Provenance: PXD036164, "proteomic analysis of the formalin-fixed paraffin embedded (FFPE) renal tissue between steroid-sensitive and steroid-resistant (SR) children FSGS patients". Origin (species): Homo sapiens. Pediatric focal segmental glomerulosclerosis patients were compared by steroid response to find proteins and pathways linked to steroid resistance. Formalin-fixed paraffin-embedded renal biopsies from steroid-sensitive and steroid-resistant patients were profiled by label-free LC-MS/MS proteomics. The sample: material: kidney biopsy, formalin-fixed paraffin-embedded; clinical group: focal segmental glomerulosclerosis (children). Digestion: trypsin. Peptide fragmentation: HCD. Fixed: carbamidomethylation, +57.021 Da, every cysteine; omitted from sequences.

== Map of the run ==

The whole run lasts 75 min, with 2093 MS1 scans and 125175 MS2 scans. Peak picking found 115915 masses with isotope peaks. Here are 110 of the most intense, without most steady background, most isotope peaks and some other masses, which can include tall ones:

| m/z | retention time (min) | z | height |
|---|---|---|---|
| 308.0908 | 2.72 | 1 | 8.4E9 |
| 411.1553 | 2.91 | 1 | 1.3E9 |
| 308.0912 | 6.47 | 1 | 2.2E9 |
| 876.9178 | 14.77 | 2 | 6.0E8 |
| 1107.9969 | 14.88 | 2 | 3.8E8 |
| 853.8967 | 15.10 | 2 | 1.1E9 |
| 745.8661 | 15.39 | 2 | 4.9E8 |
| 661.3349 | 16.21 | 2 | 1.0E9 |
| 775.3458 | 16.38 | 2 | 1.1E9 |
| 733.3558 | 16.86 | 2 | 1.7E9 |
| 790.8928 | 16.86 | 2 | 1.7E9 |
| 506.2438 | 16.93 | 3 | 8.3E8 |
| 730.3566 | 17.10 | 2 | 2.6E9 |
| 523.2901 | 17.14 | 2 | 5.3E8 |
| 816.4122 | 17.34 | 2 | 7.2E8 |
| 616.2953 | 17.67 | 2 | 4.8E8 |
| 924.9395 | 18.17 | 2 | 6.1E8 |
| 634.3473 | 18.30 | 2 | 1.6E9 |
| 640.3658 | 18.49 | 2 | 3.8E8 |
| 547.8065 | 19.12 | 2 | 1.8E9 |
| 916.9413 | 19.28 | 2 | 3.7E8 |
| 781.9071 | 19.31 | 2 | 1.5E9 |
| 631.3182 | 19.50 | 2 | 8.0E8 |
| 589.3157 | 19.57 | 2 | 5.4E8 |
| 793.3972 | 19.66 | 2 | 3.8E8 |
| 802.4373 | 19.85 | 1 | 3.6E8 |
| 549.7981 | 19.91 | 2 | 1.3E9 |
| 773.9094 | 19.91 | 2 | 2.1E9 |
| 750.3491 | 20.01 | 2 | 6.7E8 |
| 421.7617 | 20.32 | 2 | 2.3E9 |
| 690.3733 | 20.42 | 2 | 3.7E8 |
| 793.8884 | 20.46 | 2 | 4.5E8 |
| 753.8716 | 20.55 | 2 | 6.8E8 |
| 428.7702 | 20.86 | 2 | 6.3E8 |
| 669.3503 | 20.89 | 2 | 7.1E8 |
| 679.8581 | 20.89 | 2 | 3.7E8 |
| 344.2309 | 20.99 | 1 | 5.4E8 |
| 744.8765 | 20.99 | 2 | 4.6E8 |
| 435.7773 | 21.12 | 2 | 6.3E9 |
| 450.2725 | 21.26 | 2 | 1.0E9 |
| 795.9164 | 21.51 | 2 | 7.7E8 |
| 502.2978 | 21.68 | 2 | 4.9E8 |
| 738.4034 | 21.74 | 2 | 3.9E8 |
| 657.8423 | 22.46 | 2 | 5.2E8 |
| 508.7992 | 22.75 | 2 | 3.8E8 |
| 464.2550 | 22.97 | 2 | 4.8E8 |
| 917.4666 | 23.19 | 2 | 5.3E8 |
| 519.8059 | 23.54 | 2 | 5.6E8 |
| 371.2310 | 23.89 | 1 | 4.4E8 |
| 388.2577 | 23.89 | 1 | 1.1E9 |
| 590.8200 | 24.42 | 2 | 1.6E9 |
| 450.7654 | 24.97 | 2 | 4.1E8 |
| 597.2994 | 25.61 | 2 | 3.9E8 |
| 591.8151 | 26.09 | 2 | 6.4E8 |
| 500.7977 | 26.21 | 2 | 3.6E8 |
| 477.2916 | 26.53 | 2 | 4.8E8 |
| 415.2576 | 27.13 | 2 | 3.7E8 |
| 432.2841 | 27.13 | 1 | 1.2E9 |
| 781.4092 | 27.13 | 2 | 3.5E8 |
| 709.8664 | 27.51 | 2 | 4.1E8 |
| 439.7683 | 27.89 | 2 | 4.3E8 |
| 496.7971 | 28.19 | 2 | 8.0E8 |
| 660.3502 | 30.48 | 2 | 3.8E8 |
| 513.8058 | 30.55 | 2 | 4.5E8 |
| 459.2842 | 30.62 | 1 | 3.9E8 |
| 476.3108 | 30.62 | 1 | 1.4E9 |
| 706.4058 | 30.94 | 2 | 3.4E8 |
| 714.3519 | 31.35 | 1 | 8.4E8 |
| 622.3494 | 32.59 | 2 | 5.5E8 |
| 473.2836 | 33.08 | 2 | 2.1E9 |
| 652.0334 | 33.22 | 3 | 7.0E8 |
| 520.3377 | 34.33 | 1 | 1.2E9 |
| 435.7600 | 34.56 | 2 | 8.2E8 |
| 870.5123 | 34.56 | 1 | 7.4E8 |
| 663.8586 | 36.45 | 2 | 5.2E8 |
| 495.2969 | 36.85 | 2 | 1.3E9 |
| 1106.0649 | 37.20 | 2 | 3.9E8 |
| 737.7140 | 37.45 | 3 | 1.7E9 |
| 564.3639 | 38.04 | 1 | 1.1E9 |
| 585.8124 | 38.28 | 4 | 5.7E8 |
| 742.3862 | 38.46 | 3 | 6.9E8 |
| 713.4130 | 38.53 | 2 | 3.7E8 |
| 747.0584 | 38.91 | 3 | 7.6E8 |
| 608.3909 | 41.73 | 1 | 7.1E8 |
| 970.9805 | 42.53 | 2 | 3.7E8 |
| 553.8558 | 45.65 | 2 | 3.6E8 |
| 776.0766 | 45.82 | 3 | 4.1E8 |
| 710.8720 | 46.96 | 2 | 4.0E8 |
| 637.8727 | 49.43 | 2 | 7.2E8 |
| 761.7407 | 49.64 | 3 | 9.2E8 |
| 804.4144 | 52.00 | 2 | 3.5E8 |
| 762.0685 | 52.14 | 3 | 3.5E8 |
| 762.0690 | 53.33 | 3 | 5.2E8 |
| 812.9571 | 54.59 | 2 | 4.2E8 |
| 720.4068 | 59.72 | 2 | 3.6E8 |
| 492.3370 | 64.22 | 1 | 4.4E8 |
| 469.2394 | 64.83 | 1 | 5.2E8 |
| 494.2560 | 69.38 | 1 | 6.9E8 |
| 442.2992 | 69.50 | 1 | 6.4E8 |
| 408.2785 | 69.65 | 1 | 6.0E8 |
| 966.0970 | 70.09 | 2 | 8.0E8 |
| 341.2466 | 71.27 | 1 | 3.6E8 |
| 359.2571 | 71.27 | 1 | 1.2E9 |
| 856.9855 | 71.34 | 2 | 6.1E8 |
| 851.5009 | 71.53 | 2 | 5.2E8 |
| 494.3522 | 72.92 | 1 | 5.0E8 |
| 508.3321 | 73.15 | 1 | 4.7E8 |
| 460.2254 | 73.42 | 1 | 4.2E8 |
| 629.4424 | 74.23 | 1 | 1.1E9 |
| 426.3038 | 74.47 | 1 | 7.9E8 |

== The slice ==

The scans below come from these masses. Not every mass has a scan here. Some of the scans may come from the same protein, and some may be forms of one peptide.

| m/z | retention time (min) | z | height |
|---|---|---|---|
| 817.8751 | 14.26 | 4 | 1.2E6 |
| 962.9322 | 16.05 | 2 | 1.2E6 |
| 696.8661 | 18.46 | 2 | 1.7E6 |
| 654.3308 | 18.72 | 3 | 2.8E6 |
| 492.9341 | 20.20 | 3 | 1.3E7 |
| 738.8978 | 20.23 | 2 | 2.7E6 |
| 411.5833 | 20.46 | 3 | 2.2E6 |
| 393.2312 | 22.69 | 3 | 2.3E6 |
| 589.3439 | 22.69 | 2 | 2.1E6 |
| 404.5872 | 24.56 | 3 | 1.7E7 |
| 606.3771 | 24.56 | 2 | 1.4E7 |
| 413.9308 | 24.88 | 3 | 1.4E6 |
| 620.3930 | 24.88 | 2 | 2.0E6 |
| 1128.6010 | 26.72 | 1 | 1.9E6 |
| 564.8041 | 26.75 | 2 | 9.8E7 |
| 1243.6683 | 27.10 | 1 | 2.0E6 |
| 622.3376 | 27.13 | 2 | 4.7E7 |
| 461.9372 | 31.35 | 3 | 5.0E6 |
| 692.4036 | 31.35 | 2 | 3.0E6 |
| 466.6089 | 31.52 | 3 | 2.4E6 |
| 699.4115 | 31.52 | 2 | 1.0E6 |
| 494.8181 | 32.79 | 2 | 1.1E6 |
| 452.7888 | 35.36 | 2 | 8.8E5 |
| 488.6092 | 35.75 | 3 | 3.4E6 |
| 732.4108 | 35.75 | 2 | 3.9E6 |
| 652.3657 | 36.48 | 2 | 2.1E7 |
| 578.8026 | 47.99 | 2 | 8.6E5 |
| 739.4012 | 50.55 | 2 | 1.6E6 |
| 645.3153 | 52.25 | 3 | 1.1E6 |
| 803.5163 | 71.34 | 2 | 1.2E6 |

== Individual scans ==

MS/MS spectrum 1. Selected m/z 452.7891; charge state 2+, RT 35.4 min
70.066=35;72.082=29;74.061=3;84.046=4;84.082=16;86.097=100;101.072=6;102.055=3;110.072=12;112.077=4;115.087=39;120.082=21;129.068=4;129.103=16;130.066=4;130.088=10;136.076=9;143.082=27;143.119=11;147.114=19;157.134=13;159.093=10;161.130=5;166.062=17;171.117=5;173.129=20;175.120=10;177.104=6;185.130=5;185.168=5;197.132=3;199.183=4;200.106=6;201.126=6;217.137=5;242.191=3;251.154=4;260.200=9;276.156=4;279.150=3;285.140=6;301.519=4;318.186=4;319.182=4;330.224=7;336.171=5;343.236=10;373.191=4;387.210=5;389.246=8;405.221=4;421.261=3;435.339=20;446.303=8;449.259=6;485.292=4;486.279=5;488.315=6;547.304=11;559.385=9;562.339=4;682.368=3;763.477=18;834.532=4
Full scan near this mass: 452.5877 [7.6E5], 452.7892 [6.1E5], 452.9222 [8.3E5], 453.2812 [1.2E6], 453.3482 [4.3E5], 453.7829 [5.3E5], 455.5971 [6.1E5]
Best hit: (+27.99)-HIGLIPVK
How sure: 0.60
Source protein: Harmonin (USH1C, Q9Y6N9), if the peptide is right
Fragment annotation: Imm-P = 70.066 | Imm-V = 72.082 | Imm-K-NH3 = 84.082 | Imm-L/I = 86.097 | Imm-H = 110.072 | y1-H2O = 129.103 | y1-NH3 = 130.088 | y1 = 147.114 | b1 = 166.062 | a2 = 251.154 | b2 = 279.150 | b3 = 336.171 | y3 = 343.236 | a4 = 421.261 | b4 = 449.259 | b5 = 562.339

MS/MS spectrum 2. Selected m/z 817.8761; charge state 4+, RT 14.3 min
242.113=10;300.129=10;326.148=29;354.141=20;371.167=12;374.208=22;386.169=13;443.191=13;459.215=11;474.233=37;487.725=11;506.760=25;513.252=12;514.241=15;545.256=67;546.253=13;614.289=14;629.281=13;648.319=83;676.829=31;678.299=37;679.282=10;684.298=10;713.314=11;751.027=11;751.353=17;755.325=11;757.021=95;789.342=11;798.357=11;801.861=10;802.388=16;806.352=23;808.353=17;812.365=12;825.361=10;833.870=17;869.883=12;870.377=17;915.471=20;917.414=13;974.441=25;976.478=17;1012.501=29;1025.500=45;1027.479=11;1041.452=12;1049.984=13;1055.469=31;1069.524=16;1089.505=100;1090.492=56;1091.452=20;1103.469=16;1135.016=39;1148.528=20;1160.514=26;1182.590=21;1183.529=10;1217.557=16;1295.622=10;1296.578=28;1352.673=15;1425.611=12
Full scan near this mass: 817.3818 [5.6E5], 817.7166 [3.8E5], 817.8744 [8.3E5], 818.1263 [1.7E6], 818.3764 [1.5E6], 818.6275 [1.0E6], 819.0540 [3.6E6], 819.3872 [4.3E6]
Best hit: YDQGVEPELEPADDLDGGTEEQGEQDFRK via the M+2 peak
How sure: 0.45
Source protein: Harmonin (USH1C, Q9Y6N9), if the peptide is right
Fragment annotation: b7 = 789.342 | y14++ = 798.357 | b10 = 1160.514 | b13-H2O = 1425.611

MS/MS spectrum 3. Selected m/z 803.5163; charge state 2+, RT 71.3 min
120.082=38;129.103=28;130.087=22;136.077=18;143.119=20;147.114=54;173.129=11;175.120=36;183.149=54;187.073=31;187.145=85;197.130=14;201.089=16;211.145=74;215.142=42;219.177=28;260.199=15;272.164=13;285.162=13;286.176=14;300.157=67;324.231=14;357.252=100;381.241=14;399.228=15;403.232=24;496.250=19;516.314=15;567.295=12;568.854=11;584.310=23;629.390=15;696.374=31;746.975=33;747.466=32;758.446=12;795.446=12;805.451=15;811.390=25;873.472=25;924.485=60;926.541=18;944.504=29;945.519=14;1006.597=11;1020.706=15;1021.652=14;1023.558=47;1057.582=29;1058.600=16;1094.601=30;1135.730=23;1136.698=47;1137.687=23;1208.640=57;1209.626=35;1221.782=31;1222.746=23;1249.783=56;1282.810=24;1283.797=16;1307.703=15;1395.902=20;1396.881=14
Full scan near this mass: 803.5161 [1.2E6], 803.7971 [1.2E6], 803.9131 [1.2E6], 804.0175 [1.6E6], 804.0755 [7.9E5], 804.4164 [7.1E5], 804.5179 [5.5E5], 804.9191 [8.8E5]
Best hit: LPLFDAIRPLIPLK
How sure: 0.99
Source protein: Harmonin (USH1C, Q9Y6N9)
Fragment annotation: Imm-F = 120.082 | y1-H2O = 129.103 | y1-NH3 = 130.087 | y1 = 147.114 | a2 = 183.149 | b2 = 211.145 | y2 = 260.199 | b3 = 324.231 | y3 = 357.252 | b10++ = 568.854 | y13++ = 746.975 | b8 = 926.541 | b9-NH3 = 1006.597 | y9 = 1020.706 | y10 = 1135.730 | b10 = 1136.698 | a11 = 1221.782 | b11 = 1249.783 | y11 = 1282.810 | y12 = 1395.902
Likely interfering peptide: DALVNAVIDSLSAYR, charge 2, m/z 803.93; its peaks: y1 = 175.120 | b2 = 187.073 | b3 = 300.157 | b4 = 399.228 | b6 = 584.310 | y6 = 696.374 | y8 = 924.485 | y9 = 1023.558 | y10 = 1094.601 | y11 = 1208.640 | y12 = 1307.703

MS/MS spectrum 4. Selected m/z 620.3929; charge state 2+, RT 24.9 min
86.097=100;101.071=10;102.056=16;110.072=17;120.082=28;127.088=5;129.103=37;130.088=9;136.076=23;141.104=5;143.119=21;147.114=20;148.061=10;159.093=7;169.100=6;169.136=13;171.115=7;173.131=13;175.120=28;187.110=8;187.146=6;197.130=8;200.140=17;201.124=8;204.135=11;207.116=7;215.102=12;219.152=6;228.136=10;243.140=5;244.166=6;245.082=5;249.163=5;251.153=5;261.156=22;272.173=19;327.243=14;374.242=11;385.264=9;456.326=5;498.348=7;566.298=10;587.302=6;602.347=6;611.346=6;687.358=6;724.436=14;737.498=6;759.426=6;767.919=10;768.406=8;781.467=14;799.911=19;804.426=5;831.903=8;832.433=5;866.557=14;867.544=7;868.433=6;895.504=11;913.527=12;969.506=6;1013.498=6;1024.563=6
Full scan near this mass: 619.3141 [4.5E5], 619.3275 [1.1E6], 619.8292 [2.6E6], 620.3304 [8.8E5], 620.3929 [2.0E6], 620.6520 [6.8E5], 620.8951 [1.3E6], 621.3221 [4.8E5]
Best hit: GIK(+28.03)PVTLELGGK
How sure: 0.90
Source protein: 4-trimethylaminobutyraldehyde dehydrogenase (ALDH9A1, P49189)
Fragment annotation: Imm-L/I = 86.097 | Imm-E = 102.056 | y1-H2O = 129.103 | y1-NH3 = 130.088 | a2 = 143.119 | y1 = 147.114 | b2 = 171.115 | y2-NH3 = 187.110 | y2 = 204.135 | LGG internal = 228.136 | y3 = 261.156 | b3 = 327.243 | y4 = 374.242 | b7 = 737.498 | y9 = 913.527

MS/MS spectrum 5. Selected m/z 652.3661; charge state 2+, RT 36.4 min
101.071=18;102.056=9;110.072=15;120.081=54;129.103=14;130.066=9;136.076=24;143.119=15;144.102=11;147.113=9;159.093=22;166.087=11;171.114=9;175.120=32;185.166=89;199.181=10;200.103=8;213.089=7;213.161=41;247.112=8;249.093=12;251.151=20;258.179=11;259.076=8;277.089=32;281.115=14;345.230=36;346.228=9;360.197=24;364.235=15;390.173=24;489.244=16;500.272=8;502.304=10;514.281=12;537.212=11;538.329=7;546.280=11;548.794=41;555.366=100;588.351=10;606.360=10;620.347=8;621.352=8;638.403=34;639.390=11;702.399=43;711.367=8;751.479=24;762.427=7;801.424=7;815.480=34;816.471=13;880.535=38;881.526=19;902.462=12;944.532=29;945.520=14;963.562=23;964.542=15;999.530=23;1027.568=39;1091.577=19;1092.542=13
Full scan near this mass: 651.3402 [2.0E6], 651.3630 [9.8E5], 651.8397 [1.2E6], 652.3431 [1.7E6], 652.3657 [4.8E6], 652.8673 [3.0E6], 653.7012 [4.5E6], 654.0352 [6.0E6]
Best hit: LVM(+15.99)ELM(+15.99)PIGLR
How sure: 0.99
Source protein: Sodium/mannose cotransporter SLC5A10 (SLC5A10, A0PJK1)
Fragment annotation: Imm-E = 102.056 | y1 = 175.120 | a2 = 185.166 | b2 = 213.161 | y3 = 345.230 | b3 = 360.197 | M(+15.99)EL internal = 390.173 | b4 = 489.244 | M(+15.99)ELM(+15.99) internal = 537.212 | y5-NH3 = 538.329 | y9++ = 546.280 | y5 = 555.366 | y6-CH4SO = 638.403 | y6 = 702.399 | y7 = 815.480 | y8-CH4SO = 880.535 | y8 = 944.532 | y9-CH4SO = 1027.568 | y9 = 1091.577

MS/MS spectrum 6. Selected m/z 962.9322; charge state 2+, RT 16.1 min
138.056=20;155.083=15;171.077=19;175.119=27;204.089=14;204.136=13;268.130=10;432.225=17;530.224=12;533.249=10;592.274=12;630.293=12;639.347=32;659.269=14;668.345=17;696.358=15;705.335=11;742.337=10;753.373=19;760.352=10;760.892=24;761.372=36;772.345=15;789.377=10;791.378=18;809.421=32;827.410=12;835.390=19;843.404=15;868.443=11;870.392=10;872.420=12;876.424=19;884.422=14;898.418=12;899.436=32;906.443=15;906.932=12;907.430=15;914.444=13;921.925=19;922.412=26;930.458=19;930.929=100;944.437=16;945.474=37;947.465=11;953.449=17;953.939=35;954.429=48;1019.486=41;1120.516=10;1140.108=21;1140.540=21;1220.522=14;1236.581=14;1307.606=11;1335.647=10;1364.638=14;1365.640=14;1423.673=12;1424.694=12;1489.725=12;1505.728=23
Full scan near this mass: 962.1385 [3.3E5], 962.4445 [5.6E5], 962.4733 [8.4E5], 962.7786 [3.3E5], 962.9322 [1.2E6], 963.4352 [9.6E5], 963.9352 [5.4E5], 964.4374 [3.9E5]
Best hit: EREDEIATM(+15.99)ECINNGK
How sure: 0.90
Source protein: 4-trimethylaminobutyraldehyde dehydrogenase (ALDH9A1, P49189)
Fragment annotation: y2 = 204.136 | y4 = 432.225 | b4 = 530.224 | b5 = 659.269 | y6 = 705.335 | b6 = 772.345 | y15++ = 898.418 | p-CH4SO++ = 930.929 | b8 = 944.437 | p-NH3++ = 954.429 | b10 = 1220.522

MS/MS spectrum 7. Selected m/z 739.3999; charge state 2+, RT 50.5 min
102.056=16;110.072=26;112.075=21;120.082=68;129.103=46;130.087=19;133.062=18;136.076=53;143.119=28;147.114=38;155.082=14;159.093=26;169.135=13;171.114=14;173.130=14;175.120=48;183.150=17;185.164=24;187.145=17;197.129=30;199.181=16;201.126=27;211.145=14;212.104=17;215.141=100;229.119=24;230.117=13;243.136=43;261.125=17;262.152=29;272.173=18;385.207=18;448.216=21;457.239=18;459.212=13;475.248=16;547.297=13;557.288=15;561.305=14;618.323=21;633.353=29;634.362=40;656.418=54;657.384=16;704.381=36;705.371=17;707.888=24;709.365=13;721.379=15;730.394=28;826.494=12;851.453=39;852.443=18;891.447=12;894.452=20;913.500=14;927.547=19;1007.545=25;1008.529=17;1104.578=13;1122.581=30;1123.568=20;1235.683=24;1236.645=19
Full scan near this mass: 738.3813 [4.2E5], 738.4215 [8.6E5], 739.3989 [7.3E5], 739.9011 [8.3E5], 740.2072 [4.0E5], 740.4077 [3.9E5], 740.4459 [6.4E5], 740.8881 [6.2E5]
Best hit: EILDK(+27.99)FTEEVVK
How sure: 0.90
Source protein: 4-trimethylaminobutyraldehyde dehydrogenase (ALDH9A1, P49189)
Fragment annotation: a1 = 102.056 | Imm-F = 120.082 | y1-H2O = 129.103 | y1-NH3 = 130.087 | y1 = 147.114 | a2 = 215.141 | b2 = 243.136 | LDK(+27.99) internal = 385.207 | TEEV internal = 459.212 | y10++ = 618.323 | y6 = 704.381 | p-H2O++ = 730.394 | y7 = 851.453 | y8 = 1007.545 | y9-H2O = 1104.578 | y9 = 1122.581

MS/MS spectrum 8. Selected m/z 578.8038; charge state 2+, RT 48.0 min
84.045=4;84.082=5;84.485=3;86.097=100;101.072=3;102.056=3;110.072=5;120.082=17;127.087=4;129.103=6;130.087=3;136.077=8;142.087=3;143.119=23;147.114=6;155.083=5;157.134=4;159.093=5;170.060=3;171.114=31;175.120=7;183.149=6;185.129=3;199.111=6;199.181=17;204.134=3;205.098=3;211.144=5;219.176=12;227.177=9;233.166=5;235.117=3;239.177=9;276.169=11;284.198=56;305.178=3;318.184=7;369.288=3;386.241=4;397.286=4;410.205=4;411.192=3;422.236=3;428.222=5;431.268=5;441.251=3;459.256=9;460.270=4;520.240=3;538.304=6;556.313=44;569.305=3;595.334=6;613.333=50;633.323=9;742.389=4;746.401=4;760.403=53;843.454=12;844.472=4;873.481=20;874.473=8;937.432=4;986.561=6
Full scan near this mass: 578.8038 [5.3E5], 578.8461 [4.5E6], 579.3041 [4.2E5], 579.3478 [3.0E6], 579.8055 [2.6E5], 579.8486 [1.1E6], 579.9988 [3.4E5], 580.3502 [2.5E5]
Best hit: (+27.99)-IGDPLLEDTR
How sure: 0.55
Source protein: 4-trimethylaminobutyraldehyde dehydrogenase (ALDH9A1, P49189), if the peptide is right
Fragment annotation: Imm-E-H2O = 84.045 | Imm-L/I = 86.097 | Imm-E = 102.056 | b1 = 142.087 | a2 = 171.114 | y1 = 175.120 | b2 = 199.111 | y2 = 276.169 | b4 = 411.192 | y7++ = 422.236 | y4 = 520.240 | y5 = 633.323 | y6 = 746.401 | y7 = 843.454

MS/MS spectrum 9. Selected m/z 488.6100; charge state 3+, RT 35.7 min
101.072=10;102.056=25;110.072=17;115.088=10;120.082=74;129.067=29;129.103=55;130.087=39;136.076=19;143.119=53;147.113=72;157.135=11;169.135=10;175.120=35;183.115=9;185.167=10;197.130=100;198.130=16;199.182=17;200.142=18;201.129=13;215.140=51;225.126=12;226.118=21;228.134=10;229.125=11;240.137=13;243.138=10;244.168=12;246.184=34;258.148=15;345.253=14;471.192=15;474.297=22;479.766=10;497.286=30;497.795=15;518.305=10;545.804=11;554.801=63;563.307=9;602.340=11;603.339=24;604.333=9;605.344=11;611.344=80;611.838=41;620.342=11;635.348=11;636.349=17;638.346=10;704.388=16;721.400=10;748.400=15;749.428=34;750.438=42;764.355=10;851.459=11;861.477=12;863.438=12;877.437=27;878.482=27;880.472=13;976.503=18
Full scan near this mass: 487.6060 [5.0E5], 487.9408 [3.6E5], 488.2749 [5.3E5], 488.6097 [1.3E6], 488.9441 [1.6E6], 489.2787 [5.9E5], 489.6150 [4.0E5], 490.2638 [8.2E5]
Compared with scan 7, this peptide measures about 13.98 Da lighter. The peaks in common include that scan's b2, y1, y6 and y7. Moved by the same mass, divided by the ion's charge: scan 7's y10++ to 611.344.
Best hit: EILDK(+14.02)FTEEVVK
How sure: 0.85
Source protein: 4-trimethylaminobutyraldehyde dehydrogenase (ALDH9A1, P49189)
Fragment annotation: a1 = 102.056 | Imm-F = 120.082 | y1-H2O = 129.103 | y1-NH3 = 130.087 | y1 = 147.113 | a2 = 215.140 | b2-H2O = 225.126 | b2 = 243.138 | y2 = 246.184 | DK(+14.02) internal = 258.148 | y3 = 345.253 | y4 = 474.297 | y8++ = 497.286 | LDK(+14.02)F internal = 518.305 | y9++ = 554.801 | y10-H2O++ = 602.340 | y5 = 603.339 | y10++ = 611.344 | y6 = 704.388 | y7 = 851.459 | b7 = 861.477

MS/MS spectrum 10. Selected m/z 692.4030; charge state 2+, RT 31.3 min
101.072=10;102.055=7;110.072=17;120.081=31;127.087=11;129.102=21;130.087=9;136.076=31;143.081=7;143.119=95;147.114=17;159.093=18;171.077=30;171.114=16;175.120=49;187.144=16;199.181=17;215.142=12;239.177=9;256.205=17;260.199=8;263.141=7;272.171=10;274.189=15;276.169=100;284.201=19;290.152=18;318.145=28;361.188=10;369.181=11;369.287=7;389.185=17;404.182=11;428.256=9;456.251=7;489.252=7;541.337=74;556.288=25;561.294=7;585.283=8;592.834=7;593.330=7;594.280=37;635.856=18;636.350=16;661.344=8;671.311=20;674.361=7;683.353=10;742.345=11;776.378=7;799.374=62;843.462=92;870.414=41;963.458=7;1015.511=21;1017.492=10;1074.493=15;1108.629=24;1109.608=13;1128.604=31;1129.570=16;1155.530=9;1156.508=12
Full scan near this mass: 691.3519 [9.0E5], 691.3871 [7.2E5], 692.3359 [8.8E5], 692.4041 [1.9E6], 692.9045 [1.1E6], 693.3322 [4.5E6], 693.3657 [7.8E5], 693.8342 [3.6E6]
Best hit: IK(+14.02)IGDPLLEDTR
How sure: 0.90
Source protein: 4-trimethylaminobutyraldehyde dehydrogenase (ALDH9A1, P49189)
Fragment annotation: Imm-E = 102.055 | y1 = 175.120 | b2-NH3 = 239.177 | b2 = 256.205 | y2 = 276.169 | b3 = 369.287 | K(+14.02)IGD internal = 428.256 | b5 = 541.337 | y10-NH3++ = 556.288 | y11++ = 635.856 | y7 = 843.462 | y9 = 1015.511 | b10 = 1108.629 | y10 = 1128.604

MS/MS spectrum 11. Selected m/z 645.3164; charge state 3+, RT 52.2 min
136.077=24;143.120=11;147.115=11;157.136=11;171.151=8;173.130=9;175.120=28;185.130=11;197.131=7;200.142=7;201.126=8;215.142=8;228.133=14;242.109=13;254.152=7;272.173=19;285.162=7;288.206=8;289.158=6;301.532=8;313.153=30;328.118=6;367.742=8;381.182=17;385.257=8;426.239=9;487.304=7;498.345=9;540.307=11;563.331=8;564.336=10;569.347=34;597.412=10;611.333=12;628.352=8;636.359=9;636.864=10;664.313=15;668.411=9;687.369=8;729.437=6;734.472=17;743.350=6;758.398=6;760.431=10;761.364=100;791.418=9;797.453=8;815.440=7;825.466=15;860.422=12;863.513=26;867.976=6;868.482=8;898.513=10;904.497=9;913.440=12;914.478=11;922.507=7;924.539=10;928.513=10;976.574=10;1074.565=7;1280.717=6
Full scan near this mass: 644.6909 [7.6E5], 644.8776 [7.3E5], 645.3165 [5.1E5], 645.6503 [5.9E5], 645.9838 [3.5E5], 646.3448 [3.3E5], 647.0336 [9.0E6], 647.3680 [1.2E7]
Best hit: ALFPDDVGCVVPSECLR
How sure: 0.90
Source protein: Sodium/mannose cotransporter SLC5A10 (SLC5A10, A0PJK1)
Fragment annotation: a2 = 157.136 | y1 = 175.120 | b2 = 185.130 | y2 = 288.206 | PDD internal = 328.118 | y6++ = 381.182 | y5 = 664.313 | y6-H2O = 743.350 | y6 = 761.364

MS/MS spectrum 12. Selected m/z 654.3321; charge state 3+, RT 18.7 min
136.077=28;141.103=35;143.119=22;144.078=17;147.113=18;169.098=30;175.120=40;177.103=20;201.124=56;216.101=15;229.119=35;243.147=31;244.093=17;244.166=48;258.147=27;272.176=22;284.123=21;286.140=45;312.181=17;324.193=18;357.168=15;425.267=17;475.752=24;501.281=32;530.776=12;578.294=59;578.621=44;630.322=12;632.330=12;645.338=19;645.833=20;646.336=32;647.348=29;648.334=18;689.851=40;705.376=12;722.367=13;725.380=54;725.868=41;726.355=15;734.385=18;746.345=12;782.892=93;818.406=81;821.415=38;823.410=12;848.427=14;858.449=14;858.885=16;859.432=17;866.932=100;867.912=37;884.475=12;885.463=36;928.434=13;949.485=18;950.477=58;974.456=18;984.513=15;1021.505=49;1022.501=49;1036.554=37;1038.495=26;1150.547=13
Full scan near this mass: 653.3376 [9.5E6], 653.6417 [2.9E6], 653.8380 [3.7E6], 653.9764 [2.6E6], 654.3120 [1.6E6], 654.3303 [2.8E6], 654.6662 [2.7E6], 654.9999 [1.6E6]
Best hit: VEPADASGTEK(+28.03)AFEPATGR
How sure: 0.85
Source protein: 4-trimethylaminobutyraldehyde dehydrogenase (ALDH9A1, P49189)
Fragment annotation: y1 = 175.120 | a2 = 201.124 | ASG internal = 216.101 | b2 = 229.119 | PAD internal = 284.123 | y5 = 501.281 | y17+++ = 578.294 | y6 = 630.322 | y12++ = 646.336 | y13++ = 689.851 | y14++ = 725.380 | y15++ = 782.892 | y16++ = 818.406 | y8 = 848.427 | y17++ = 866.932

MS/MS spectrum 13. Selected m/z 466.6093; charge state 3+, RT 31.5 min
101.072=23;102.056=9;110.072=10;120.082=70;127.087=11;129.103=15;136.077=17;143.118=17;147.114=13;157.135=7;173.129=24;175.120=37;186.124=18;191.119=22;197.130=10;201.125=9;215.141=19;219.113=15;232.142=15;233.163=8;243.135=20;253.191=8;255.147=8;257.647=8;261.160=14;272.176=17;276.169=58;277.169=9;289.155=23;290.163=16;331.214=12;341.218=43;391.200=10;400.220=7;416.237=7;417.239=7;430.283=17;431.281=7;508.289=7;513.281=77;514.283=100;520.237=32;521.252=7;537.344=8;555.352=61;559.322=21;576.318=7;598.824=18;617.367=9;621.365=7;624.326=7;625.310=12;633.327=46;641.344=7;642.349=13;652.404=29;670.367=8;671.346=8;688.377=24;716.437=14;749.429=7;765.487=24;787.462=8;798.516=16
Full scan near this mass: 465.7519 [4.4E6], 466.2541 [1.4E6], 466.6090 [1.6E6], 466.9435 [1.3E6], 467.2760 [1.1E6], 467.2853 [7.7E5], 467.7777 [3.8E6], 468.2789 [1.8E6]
Compared with scan 10, the neutral mass is about 14.01 Da heavier. The peaks in common include scan 10's y1 and y2. Moved by the same mass: scan 10's b5 to 555.352.
Best hit: IK(+28.03)IGDPLLEDTR
How sure: 0.85
Source protein: 4-trimethylaminobutyraldehyde dehydrogenase (ALDH9A1, P49189)
Fragment annotation: Imm-E = 102.056 | y1 = 175.120 | b2-NH3 = 253.191 | y2 = 276.169 | y3 = 391.200 | b8-NH3++ = 431.281 | y4 = 520.237 | b5-H2O = 537.344 | b5 = 555.352 | y5 = 633.327 | b6 = 652.404 | b7 = 765.487

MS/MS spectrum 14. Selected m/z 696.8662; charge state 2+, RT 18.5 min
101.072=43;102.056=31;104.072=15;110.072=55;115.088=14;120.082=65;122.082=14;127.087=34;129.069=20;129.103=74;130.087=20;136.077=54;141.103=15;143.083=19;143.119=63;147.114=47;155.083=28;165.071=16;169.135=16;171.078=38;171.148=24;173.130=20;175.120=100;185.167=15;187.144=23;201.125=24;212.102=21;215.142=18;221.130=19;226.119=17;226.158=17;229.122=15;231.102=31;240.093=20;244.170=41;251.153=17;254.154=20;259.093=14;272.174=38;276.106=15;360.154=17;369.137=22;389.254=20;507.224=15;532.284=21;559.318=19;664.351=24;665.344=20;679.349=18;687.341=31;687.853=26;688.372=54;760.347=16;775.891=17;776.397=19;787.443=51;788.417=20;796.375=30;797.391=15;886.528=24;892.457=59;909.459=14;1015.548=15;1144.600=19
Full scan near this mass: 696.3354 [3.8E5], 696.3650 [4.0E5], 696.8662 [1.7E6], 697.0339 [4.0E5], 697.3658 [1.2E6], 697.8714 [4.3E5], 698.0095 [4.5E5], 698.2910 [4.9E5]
Best hit: FTEEVVK(+27.99)QTQR
How sure: 0.90
Source protein: 4-trimethylaminobutyraldehyde dehydrogenase (ALDH9A1, P49189)
Fragment annotation: Imm-Q = 101.072 | Imm-E = 102.056 | Imm-F = 120.082 | y1 = 175.120 | a2 = 221.130 | b3-H2O = 360.154 | y4 = 532.284 | b6-H2O = 687.341 | p-H2O++ = 687.853 | y5 = 688.372 | y6 = 787.443 | y7 = 886.528 | y8 = 1015.548 | y9 = 1144.600

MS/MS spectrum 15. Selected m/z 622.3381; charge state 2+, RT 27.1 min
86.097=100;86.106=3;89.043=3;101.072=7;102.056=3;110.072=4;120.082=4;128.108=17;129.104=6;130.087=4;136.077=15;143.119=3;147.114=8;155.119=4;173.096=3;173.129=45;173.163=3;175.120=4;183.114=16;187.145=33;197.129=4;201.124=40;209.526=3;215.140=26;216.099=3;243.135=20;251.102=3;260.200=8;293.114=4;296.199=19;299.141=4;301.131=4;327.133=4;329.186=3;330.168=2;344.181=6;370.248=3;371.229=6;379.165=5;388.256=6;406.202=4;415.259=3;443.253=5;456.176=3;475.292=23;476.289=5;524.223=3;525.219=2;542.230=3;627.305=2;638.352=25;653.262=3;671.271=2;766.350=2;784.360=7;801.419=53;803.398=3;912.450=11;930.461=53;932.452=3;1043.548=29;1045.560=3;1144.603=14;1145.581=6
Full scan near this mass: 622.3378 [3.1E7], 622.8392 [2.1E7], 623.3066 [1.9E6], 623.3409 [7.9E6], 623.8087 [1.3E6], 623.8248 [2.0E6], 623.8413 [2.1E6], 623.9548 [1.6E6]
Best hit: VTIEYYSQLK
How sure: 0.99
Source protein: 4-trimethylaminobutyraldehyde dehydrogenase (ALDH9A1, P49189)
Fragment annotation: Imm-L/I = 86.097 | Imm-Q = 101.072 | Imm-E = 102.056 | y1-H2O = 129.104 | y1-NH3 = 130.087 | Imm-Y = 136.077 | y1 = 147.114 | a2 = 173.129 | b2-H2O = 183.114 | TI-CO internal = 187.145 | TI-H2O internal = 197.129 | b2 = 201.124 | TI internal = 215.140 | SQ internal = 216.099 | IE internal = 243.135 | y2 = 260.200 | EY internal = 293.114 | b3-H2O = 296.199 | SQL internal = 329.186 | y3-H2O = 370.248 | y3-NH3 = 371.229 | YSQ internal = 379.165 | y3 = 388.256 | IEY internal = 406.202 | a4 = 415.259 | b4 = 443.253 | EYY internal = 456.176 | y4 = 475.292 | YYSQ internal = 542.230 | y5 = 638.352 | y6 = 801.419 | y7-H2O = 912.450 | y7 = 930.461 | y8 = 1043.548 | y9 = 1144.603

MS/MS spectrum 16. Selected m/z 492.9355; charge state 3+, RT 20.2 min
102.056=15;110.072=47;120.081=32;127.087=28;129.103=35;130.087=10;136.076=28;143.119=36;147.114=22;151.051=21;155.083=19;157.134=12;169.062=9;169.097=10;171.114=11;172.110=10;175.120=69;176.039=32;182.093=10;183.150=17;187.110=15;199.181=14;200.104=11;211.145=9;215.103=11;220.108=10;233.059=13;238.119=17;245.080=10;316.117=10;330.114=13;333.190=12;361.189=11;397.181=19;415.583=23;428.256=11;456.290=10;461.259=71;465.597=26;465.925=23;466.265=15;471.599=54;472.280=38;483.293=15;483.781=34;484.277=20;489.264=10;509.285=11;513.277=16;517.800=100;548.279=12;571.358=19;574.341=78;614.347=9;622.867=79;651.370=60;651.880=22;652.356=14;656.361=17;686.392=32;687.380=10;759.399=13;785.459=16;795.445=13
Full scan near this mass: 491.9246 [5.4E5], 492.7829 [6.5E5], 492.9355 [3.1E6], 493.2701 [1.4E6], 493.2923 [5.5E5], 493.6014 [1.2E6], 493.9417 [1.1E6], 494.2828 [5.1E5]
Best hit: (+27.99)-M(+15.99)GPLINRPHLER
How sure: 0.90
Source protein: 4-trimethylaminobutyraldehyde dehydrogenase (ALDH9A1, P49189)
Fragment annotation: Imm-E = 102.056 | Imm-H = 110.072 | b2-CH4SO = 169.062 | y1 = 175.120 | b1 = 176.039 | b2 = 233.059 | b3 = 330.114 | y10+++ = 415.583 | y7++ = 461.259 | p-CH4SO+++ = 471.599 | y8-NH3++ = 509.285 | y8++ = 517.800 | y9++ = 574.341 | y10-NH3++ = 614.347 | y10++ = 622.867 | y5 = 651.370

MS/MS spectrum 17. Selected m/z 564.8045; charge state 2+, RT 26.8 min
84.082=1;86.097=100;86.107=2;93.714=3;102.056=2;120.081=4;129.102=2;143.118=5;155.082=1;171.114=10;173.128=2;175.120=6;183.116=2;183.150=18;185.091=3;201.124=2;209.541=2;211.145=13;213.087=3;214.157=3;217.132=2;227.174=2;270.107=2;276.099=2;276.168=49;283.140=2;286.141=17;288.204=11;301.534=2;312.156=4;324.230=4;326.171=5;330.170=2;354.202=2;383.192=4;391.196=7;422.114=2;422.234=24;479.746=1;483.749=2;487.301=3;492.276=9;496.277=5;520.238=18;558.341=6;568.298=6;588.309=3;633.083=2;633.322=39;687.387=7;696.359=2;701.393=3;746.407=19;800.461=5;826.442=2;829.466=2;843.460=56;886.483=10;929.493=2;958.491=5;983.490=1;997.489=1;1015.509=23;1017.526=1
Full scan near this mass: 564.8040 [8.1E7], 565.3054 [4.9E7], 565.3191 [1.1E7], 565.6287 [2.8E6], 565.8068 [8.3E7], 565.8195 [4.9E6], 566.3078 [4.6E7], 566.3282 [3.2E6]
Compared with scan 10, this peptide measures about 255.20 Da lighter. The peaks in common include scan 10's y1, y2, y7 and y9. Shifted by that mass: that scan's b5 to 286.141 (b3 here).
Best hit: IGDPLLEDTR
How sure: 0.99
Source protein: 4-trimethylaminobutyraldehyde dehydrogenase (ALDH9A1, P49189)
Fragment annotation: Imm-L/I = 86.097 | Imm-E = 102.056 | a2 = 143.118 | b2 = 171.114 | y1 = 175.120 | PL-CO internal = 183.150 | DP-CO internal = 185.091 | PL internal = 211.145 | DP internal = 213.087 | LL internal = 227.174 | GDP internal = 270.107 | y2 = 276.168 | b3 = 286.141 | PLL internal = 324.230 | DPL internal = 326.171 | b4 = 383.192 | y3 = 391.196 | y7++ = 422.234 | y8++ = 479.746 | b5 = 496.277 | y4 = 520.238 | PLLED internal = 568.298 | y5 = 633.322 | y6 = 746.407 | y7 = 843.460 | y8 = 958.491 | y9 = 1015.509
Likely interfering peptide: LSELEAALQR, charge 2, m/z 565.32; its peaks: b2 = 201.124 | b3 = 330.170 | y4 = 487.301 | y5 = 558.341 | y7 = 800.461

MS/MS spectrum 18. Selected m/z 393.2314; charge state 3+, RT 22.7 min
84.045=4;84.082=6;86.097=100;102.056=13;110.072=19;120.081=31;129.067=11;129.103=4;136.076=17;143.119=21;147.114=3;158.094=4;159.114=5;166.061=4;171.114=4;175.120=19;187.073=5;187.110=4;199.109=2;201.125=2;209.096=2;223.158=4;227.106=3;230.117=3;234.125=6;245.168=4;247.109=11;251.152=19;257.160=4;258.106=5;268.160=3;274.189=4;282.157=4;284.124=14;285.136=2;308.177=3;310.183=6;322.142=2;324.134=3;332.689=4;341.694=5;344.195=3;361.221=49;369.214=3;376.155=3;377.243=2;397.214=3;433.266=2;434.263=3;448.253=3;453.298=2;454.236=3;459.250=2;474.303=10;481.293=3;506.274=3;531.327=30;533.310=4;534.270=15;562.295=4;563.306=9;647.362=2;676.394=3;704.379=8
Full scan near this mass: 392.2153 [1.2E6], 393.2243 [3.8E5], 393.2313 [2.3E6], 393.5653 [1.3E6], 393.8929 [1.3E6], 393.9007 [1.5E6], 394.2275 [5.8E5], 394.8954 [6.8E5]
Best hit: LHPEGLGLSVR
How sure: 0.99
Source protein: Harmonin (USH1C, Q9Y6N9)
Fragment annotation: Imm-E-H2O = 84.045 | Imm-L/I = 86.097 | Imm-E = 102.056 | Imm-H = 110.072 | GL-CO internal = 143.119 | y1-NH3 = 158.094 | SV-CO internal = 159.114 | GL internal = 171.114 | y1 = 175.120 | EG internal = 187.073 | SV internal = 187.110 | LS internal = 201.125 | a2 = 223.158 | b2 = 251.152 | y2-NH3 = 257.160 | y2 = 274.189 | PEG internal = 284.124 | y3-NH3 = 344.195 | y3 = 361.221 | y4 = 474.303 | a5 = 506.274 | y5 = 531.327 | b5 = 534.270 | b6 = 647.362 | b7 = 704.379

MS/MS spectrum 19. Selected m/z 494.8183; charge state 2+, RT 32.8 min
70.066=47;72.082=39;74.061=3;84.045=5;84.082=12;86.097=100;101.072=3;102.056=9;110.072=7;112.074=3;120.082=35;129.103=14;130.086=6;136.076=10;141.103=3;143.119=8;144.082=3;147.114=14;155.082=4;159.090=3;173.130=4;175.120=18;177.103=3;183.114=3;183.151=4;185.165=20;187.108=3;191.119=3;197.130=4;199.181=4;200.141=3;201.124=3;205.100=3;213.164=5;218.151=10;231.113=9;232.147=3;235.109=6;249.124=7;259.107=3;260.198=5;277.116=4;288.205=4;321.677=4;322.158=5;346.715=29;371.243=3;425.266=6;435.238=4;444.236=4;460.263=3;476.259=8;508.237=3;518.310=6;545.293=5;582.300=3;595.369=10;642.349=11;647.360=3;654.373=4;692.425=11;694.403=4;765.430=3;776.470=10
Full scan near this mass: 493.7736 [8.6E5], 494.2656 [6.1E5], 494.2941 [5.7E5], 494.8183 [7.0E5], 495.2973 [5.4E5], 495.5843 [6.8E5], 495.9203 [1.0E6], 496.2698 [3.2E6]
Best hit: VLGFVK(+27.99)VAK
How sure: 0.30
Source protein: 4-trimethylaminobutyraldehyde dehydrogenase (ALDH9A1, P49189), if the peptide is right
Fragment annotation: Imm-V = 72.082 | Imm-K-NH3 = 84.082 | Imm-L/I = 86.097 | Imm-F = 120.082 | y1-H2O = 129.103 | y1-NH3 = 130.086 | y1 = 147.114 | a2 = 185.165 | y2-H2O = 200.141 | y2-NH3 = 201.124 | y2 = 218.151 | y7 = 776.470

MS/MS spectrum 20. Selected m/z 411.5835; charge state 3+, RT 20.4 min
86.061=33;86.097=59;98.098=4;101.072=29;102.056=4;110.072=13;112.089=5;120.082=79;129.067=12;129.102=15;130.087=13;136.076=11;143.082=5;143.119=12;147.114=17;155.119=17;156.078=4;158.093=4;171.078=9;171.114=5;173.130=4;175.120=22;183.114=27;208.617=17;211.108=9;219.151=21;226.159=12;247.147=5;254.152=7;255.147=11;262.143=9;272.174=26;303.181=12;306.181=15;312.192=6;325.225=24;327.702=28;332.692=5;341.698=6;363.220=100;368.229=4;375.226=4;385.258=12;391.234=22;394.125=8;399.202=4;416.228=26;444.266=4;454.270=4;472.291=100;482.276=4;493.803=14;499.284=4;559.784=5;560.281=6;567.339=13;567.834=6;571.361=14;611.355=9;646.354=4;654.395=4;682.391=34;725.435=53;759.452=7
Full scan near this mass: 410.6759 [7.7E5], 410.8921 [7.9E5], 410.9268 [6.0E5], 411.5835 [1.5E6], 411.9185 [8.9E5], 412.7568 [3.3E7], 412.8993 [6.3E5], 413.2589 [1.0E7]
Best hit: VFVQK(+14.02)EILDK
How sure: 0.55
Other candidates: VFVQKE(+14.02)ILDK - 0.20
Localization is not certain.
Source protein: 4-trimethylaminobutyraldehyde dehydrogenase (ALDH9A1, P49189), if the peptide is right
Fragment annotation, taking the likeliest candidate: Imm-L/I = 86.097 | Imm-Q = 101.072 | Imm-E = 102.056 | Imm-F = 120.082 | y1-H2O = 129.102 | y1-NH3 = 130.087 | y1 = 147.114 | a2 = 219.151 | b2 = 247.147 | y2 = 262.143 | y3 = 375.226 | y7++ = 444.266 | y8++ = 493.803 | y9++ = 567.339 | y6 = 759.452

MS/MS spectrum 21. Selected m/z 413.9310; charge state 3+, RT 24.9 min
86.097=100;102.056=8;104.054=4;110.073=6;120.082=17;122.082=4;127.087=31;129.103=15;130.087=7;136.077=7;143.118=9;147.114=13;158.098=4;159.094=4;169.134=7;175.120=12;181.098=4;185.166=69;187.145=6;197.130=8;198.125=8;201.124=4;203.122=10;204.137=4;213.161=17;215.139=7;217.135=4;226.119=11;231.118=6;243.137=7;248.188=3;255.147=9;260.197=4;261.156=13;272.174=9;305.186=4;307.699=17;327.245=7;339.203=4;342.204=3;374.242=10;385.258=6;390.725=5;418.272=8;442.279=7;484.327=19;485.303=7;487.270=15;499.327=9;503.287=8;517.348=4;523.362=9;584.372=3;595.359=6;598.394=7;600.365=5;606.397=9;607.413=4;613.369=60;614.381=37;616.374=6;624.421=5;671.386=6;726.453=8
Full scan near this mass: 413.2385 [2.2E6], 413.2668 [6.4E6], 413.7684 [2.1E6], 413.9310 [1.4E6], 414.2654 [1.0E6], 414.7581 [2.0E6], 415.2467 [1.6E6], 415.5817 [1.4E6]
Same neutral mass as scan 4, in a different charge state and at about the same time. The peaks in common include that scan's b3, y1, y2, y3 and y4.
Best hit: GIK(+28.03)PVTLELGGK
How sure: 0.85
Source protein: 4-trimethylaminobutyraldehyde dehydrogenase (ALDH9A1, P49189)
Fragment annotation: Imm-L/I = 86.097 | Imm-E = 102.056 | y1-H2O = 129.103 | y1-NH3 = 130.087 | a2 = 143.118 | y1 = 147.114 | y2 = 204.137 | y5-H2O++ = 243.137 | y3 = 261.156 | y9+++ = 305.186 | b3 = 327.245 | y4 = 374.242 | y5 = 503.287 | b5 = 523.362 | b6-H2O = 606.397 | y6 = 616.374 | b6 = 624.421

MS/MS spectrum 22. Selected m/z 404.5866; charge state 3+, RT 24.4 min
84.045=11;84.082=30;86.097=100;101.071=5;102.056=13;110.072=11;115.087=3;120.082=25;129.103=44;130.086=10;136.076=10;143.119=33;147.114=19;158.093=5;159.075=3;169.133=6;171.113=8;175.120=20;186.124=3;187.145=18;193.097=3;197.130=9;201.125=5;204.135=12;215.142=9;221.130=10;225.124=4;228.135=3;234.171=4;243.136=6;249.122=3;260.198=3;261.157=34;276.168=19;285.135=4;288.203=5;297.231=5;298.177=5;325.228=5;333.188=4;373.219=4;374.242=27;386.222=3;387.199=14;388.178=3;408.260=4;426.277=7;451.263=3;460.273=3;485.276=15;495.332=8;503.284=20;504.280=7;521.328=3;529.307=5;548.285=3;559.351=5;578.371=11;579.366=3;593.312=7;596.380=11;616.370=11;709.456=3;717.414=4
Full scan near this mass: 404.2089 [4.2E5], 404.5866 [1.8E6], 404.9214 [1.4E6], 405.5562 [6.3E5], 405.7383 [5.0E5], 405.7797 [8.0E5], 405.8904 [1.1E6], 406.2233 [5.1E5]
Relative to scan 21, this peptide measures about 28.03 Da lighter. The peaks in common include that scan's y1, y2, y3, y4, y5 and y6. Moved by the same mass: scan 21's b5 to 495.332, b6 to 596.380.
Best hit: GIKPVTLELGGK
How sure: 0.99
Source protein: 4-trimethylaminobutyraldehyde dehydrogenase (ALDH9A1, P49189)
Fragment annotation: Imm-E-H2O = 84.045 | Imm-K-NH3 = 84.082 | Imm-L/I = 86.097 | Imm-E = 102.056 | y1-H2O = 129.103 | y1-NH3 = 130.086 | a2 = 143.119 | y1 = 147.114 | PV-CO internal = 169.133 | b2 = 171.113 | y2-H2O = 186.124 | TL-CO internal = 187.145 | PV internal = 197.130 | VT internal = 201.125 | y2 = 204.135 | TL internal = 215.142 | LE-H2O internal = 225.124 | LGG internal = 228.135 | LE internal = 243.136 | y3 = 261.157 | PVT internal = 298.177 | y4 = 374.242 | y5-H2O = 485.276 | b5 = 495.332 | y5 = 503.284 | b6-H2O = 578.371 | b6 = 596.380 | y6 = 616.370 | y7 = 717.414

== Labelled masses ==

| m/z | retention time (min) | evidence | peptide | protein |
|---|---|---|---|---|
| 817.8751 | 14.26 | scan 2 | YDQGVEPELEPADDLDGGTEEQGEQDFRK via the M+2 peak (only a guess) | USH1C, if the peptide is right |
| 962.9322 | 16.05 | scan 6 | EREDEIATM(+15.99)ECINNGK | ALDH9A1 |
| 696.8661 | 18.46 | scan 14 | FTEEVVK(+27.99)QTQR | ALDH9A1 |
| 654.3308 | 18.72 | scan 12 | VEPADASGTEK(+28.03)AFEPATGR | ALDH9A1 |
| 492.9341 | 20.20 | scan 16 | (+27.99)-M(+15.99)GPLINRPHLER | ALDH9A1 |
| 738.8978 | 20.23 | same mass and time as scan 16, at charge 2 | (+27.99)-M(+15.99)GPLINRPHLER | ALDH9A1 |
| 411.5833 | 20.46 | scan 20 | VFVQK(+14.02)EILDK (uncertain) | ALDH9A1, if the peptide is right |
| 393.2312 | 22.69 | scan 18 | LHPEGLGLSVR | USH1C |
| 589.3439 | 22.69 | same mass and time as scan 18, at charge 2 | LHPEGLGLSVR | USH1C |
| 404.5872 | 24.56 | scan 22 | GIKPVTLELGGK | ALDH9A1 |
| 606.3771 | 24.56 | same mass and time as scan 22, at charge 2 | GIKPVTLELGGK | ALDH9A1 |
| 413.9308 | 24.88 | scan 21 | GIK(+28.03)PVTLELGGK | ALDH9A1 |
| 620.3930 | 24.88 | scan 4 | GIK(+28.03)PVTLELGGK | ALDH9A1 |
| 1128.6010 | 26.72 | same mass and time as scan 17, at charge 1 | IGDPLLEDTR | ALDH9A1 |
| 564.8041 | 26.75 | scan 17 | IGDPLLEDTR | ALDH9A1 |
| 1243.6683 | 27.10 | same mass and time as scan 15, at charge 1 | VTIEYYSQLK | ALDH9A1 |
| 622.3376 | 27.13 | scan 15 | VTIEYYSQLK | ALDH9A1 |
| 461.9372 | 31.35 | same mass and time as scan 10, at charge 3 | IK(+14.02)IGDPLLEDTR | ALDH9A1 |
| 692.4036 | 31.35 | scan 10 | IK(+14.02)IGDPLLEDTR | ALDH9A1 |
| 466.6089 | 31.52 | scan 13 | IK(+28.03)IGDPLLEDTR | ALDH9A1 |
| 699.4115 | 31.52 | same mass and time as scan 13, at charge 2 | IK(+28.03)IGDPLLEDTR | ALDH9A1 |
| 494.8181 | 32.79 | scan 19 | VLGFVK(+27.99)VAK (only a guess) | ALDH9A1, if the peptide is right |
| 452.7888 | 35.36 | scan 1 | (+27.99)-HIGLIPVK (uncertain) | USH1C, if the peptide is right |
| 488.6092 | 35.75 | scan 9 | EILDK(+14.02)FTEEVVK | ALDH9A1 |
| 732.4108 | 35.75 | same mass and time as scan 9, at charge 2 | EILDK(+14.02)FTEEVVK | ALDH9A1 |
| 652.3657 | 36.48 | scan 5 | LVM(+15.99)ELM(+15.99)PIGLR | SLC5A10 |
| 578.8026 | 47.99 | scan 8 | (+27.99)-IGDPLLEDTR (uncertain) | ALDH9A1, if the peptide is right |
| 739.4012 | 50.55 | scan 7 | EILDK(+27.99)FTEEVVK | ALDH9A1 |
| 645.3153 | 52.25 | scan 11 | ALFPDDVGCVVPSECLR | SLC5A10 |
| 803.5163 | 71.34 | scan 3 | LPLFDAIRPLIPLK | USH1C |

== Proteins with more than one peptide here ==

- Scans 3 and 18: 2 peptides of Harmonin (USH1C, Q9Y6N9). These scans cover residues 56-69 and 93-103 of its 552 residues. Scans 1 and 2 may belong here too.
- Scans 4, 6, 7, 9, 10, 12, 13, 14, 15, 16, 17, 21 and 22: 9 peptides of 4-trimethylaminobutyraldehyde dehydrogenase (ALDH9A1, P49189). These scans cover residues 20-38, 86-101, 247-258, 299-338 and 472-481 of its 494 residues. Scans 8, 19 and 20 may belong here too.
- Scans 5 and 11: 2 peptides of Sodium/mannose cotransporter SLC5A10 (SLC5A10, A0PJK1). These scans cover residues 324-340 and 356-366 of its 596 residues.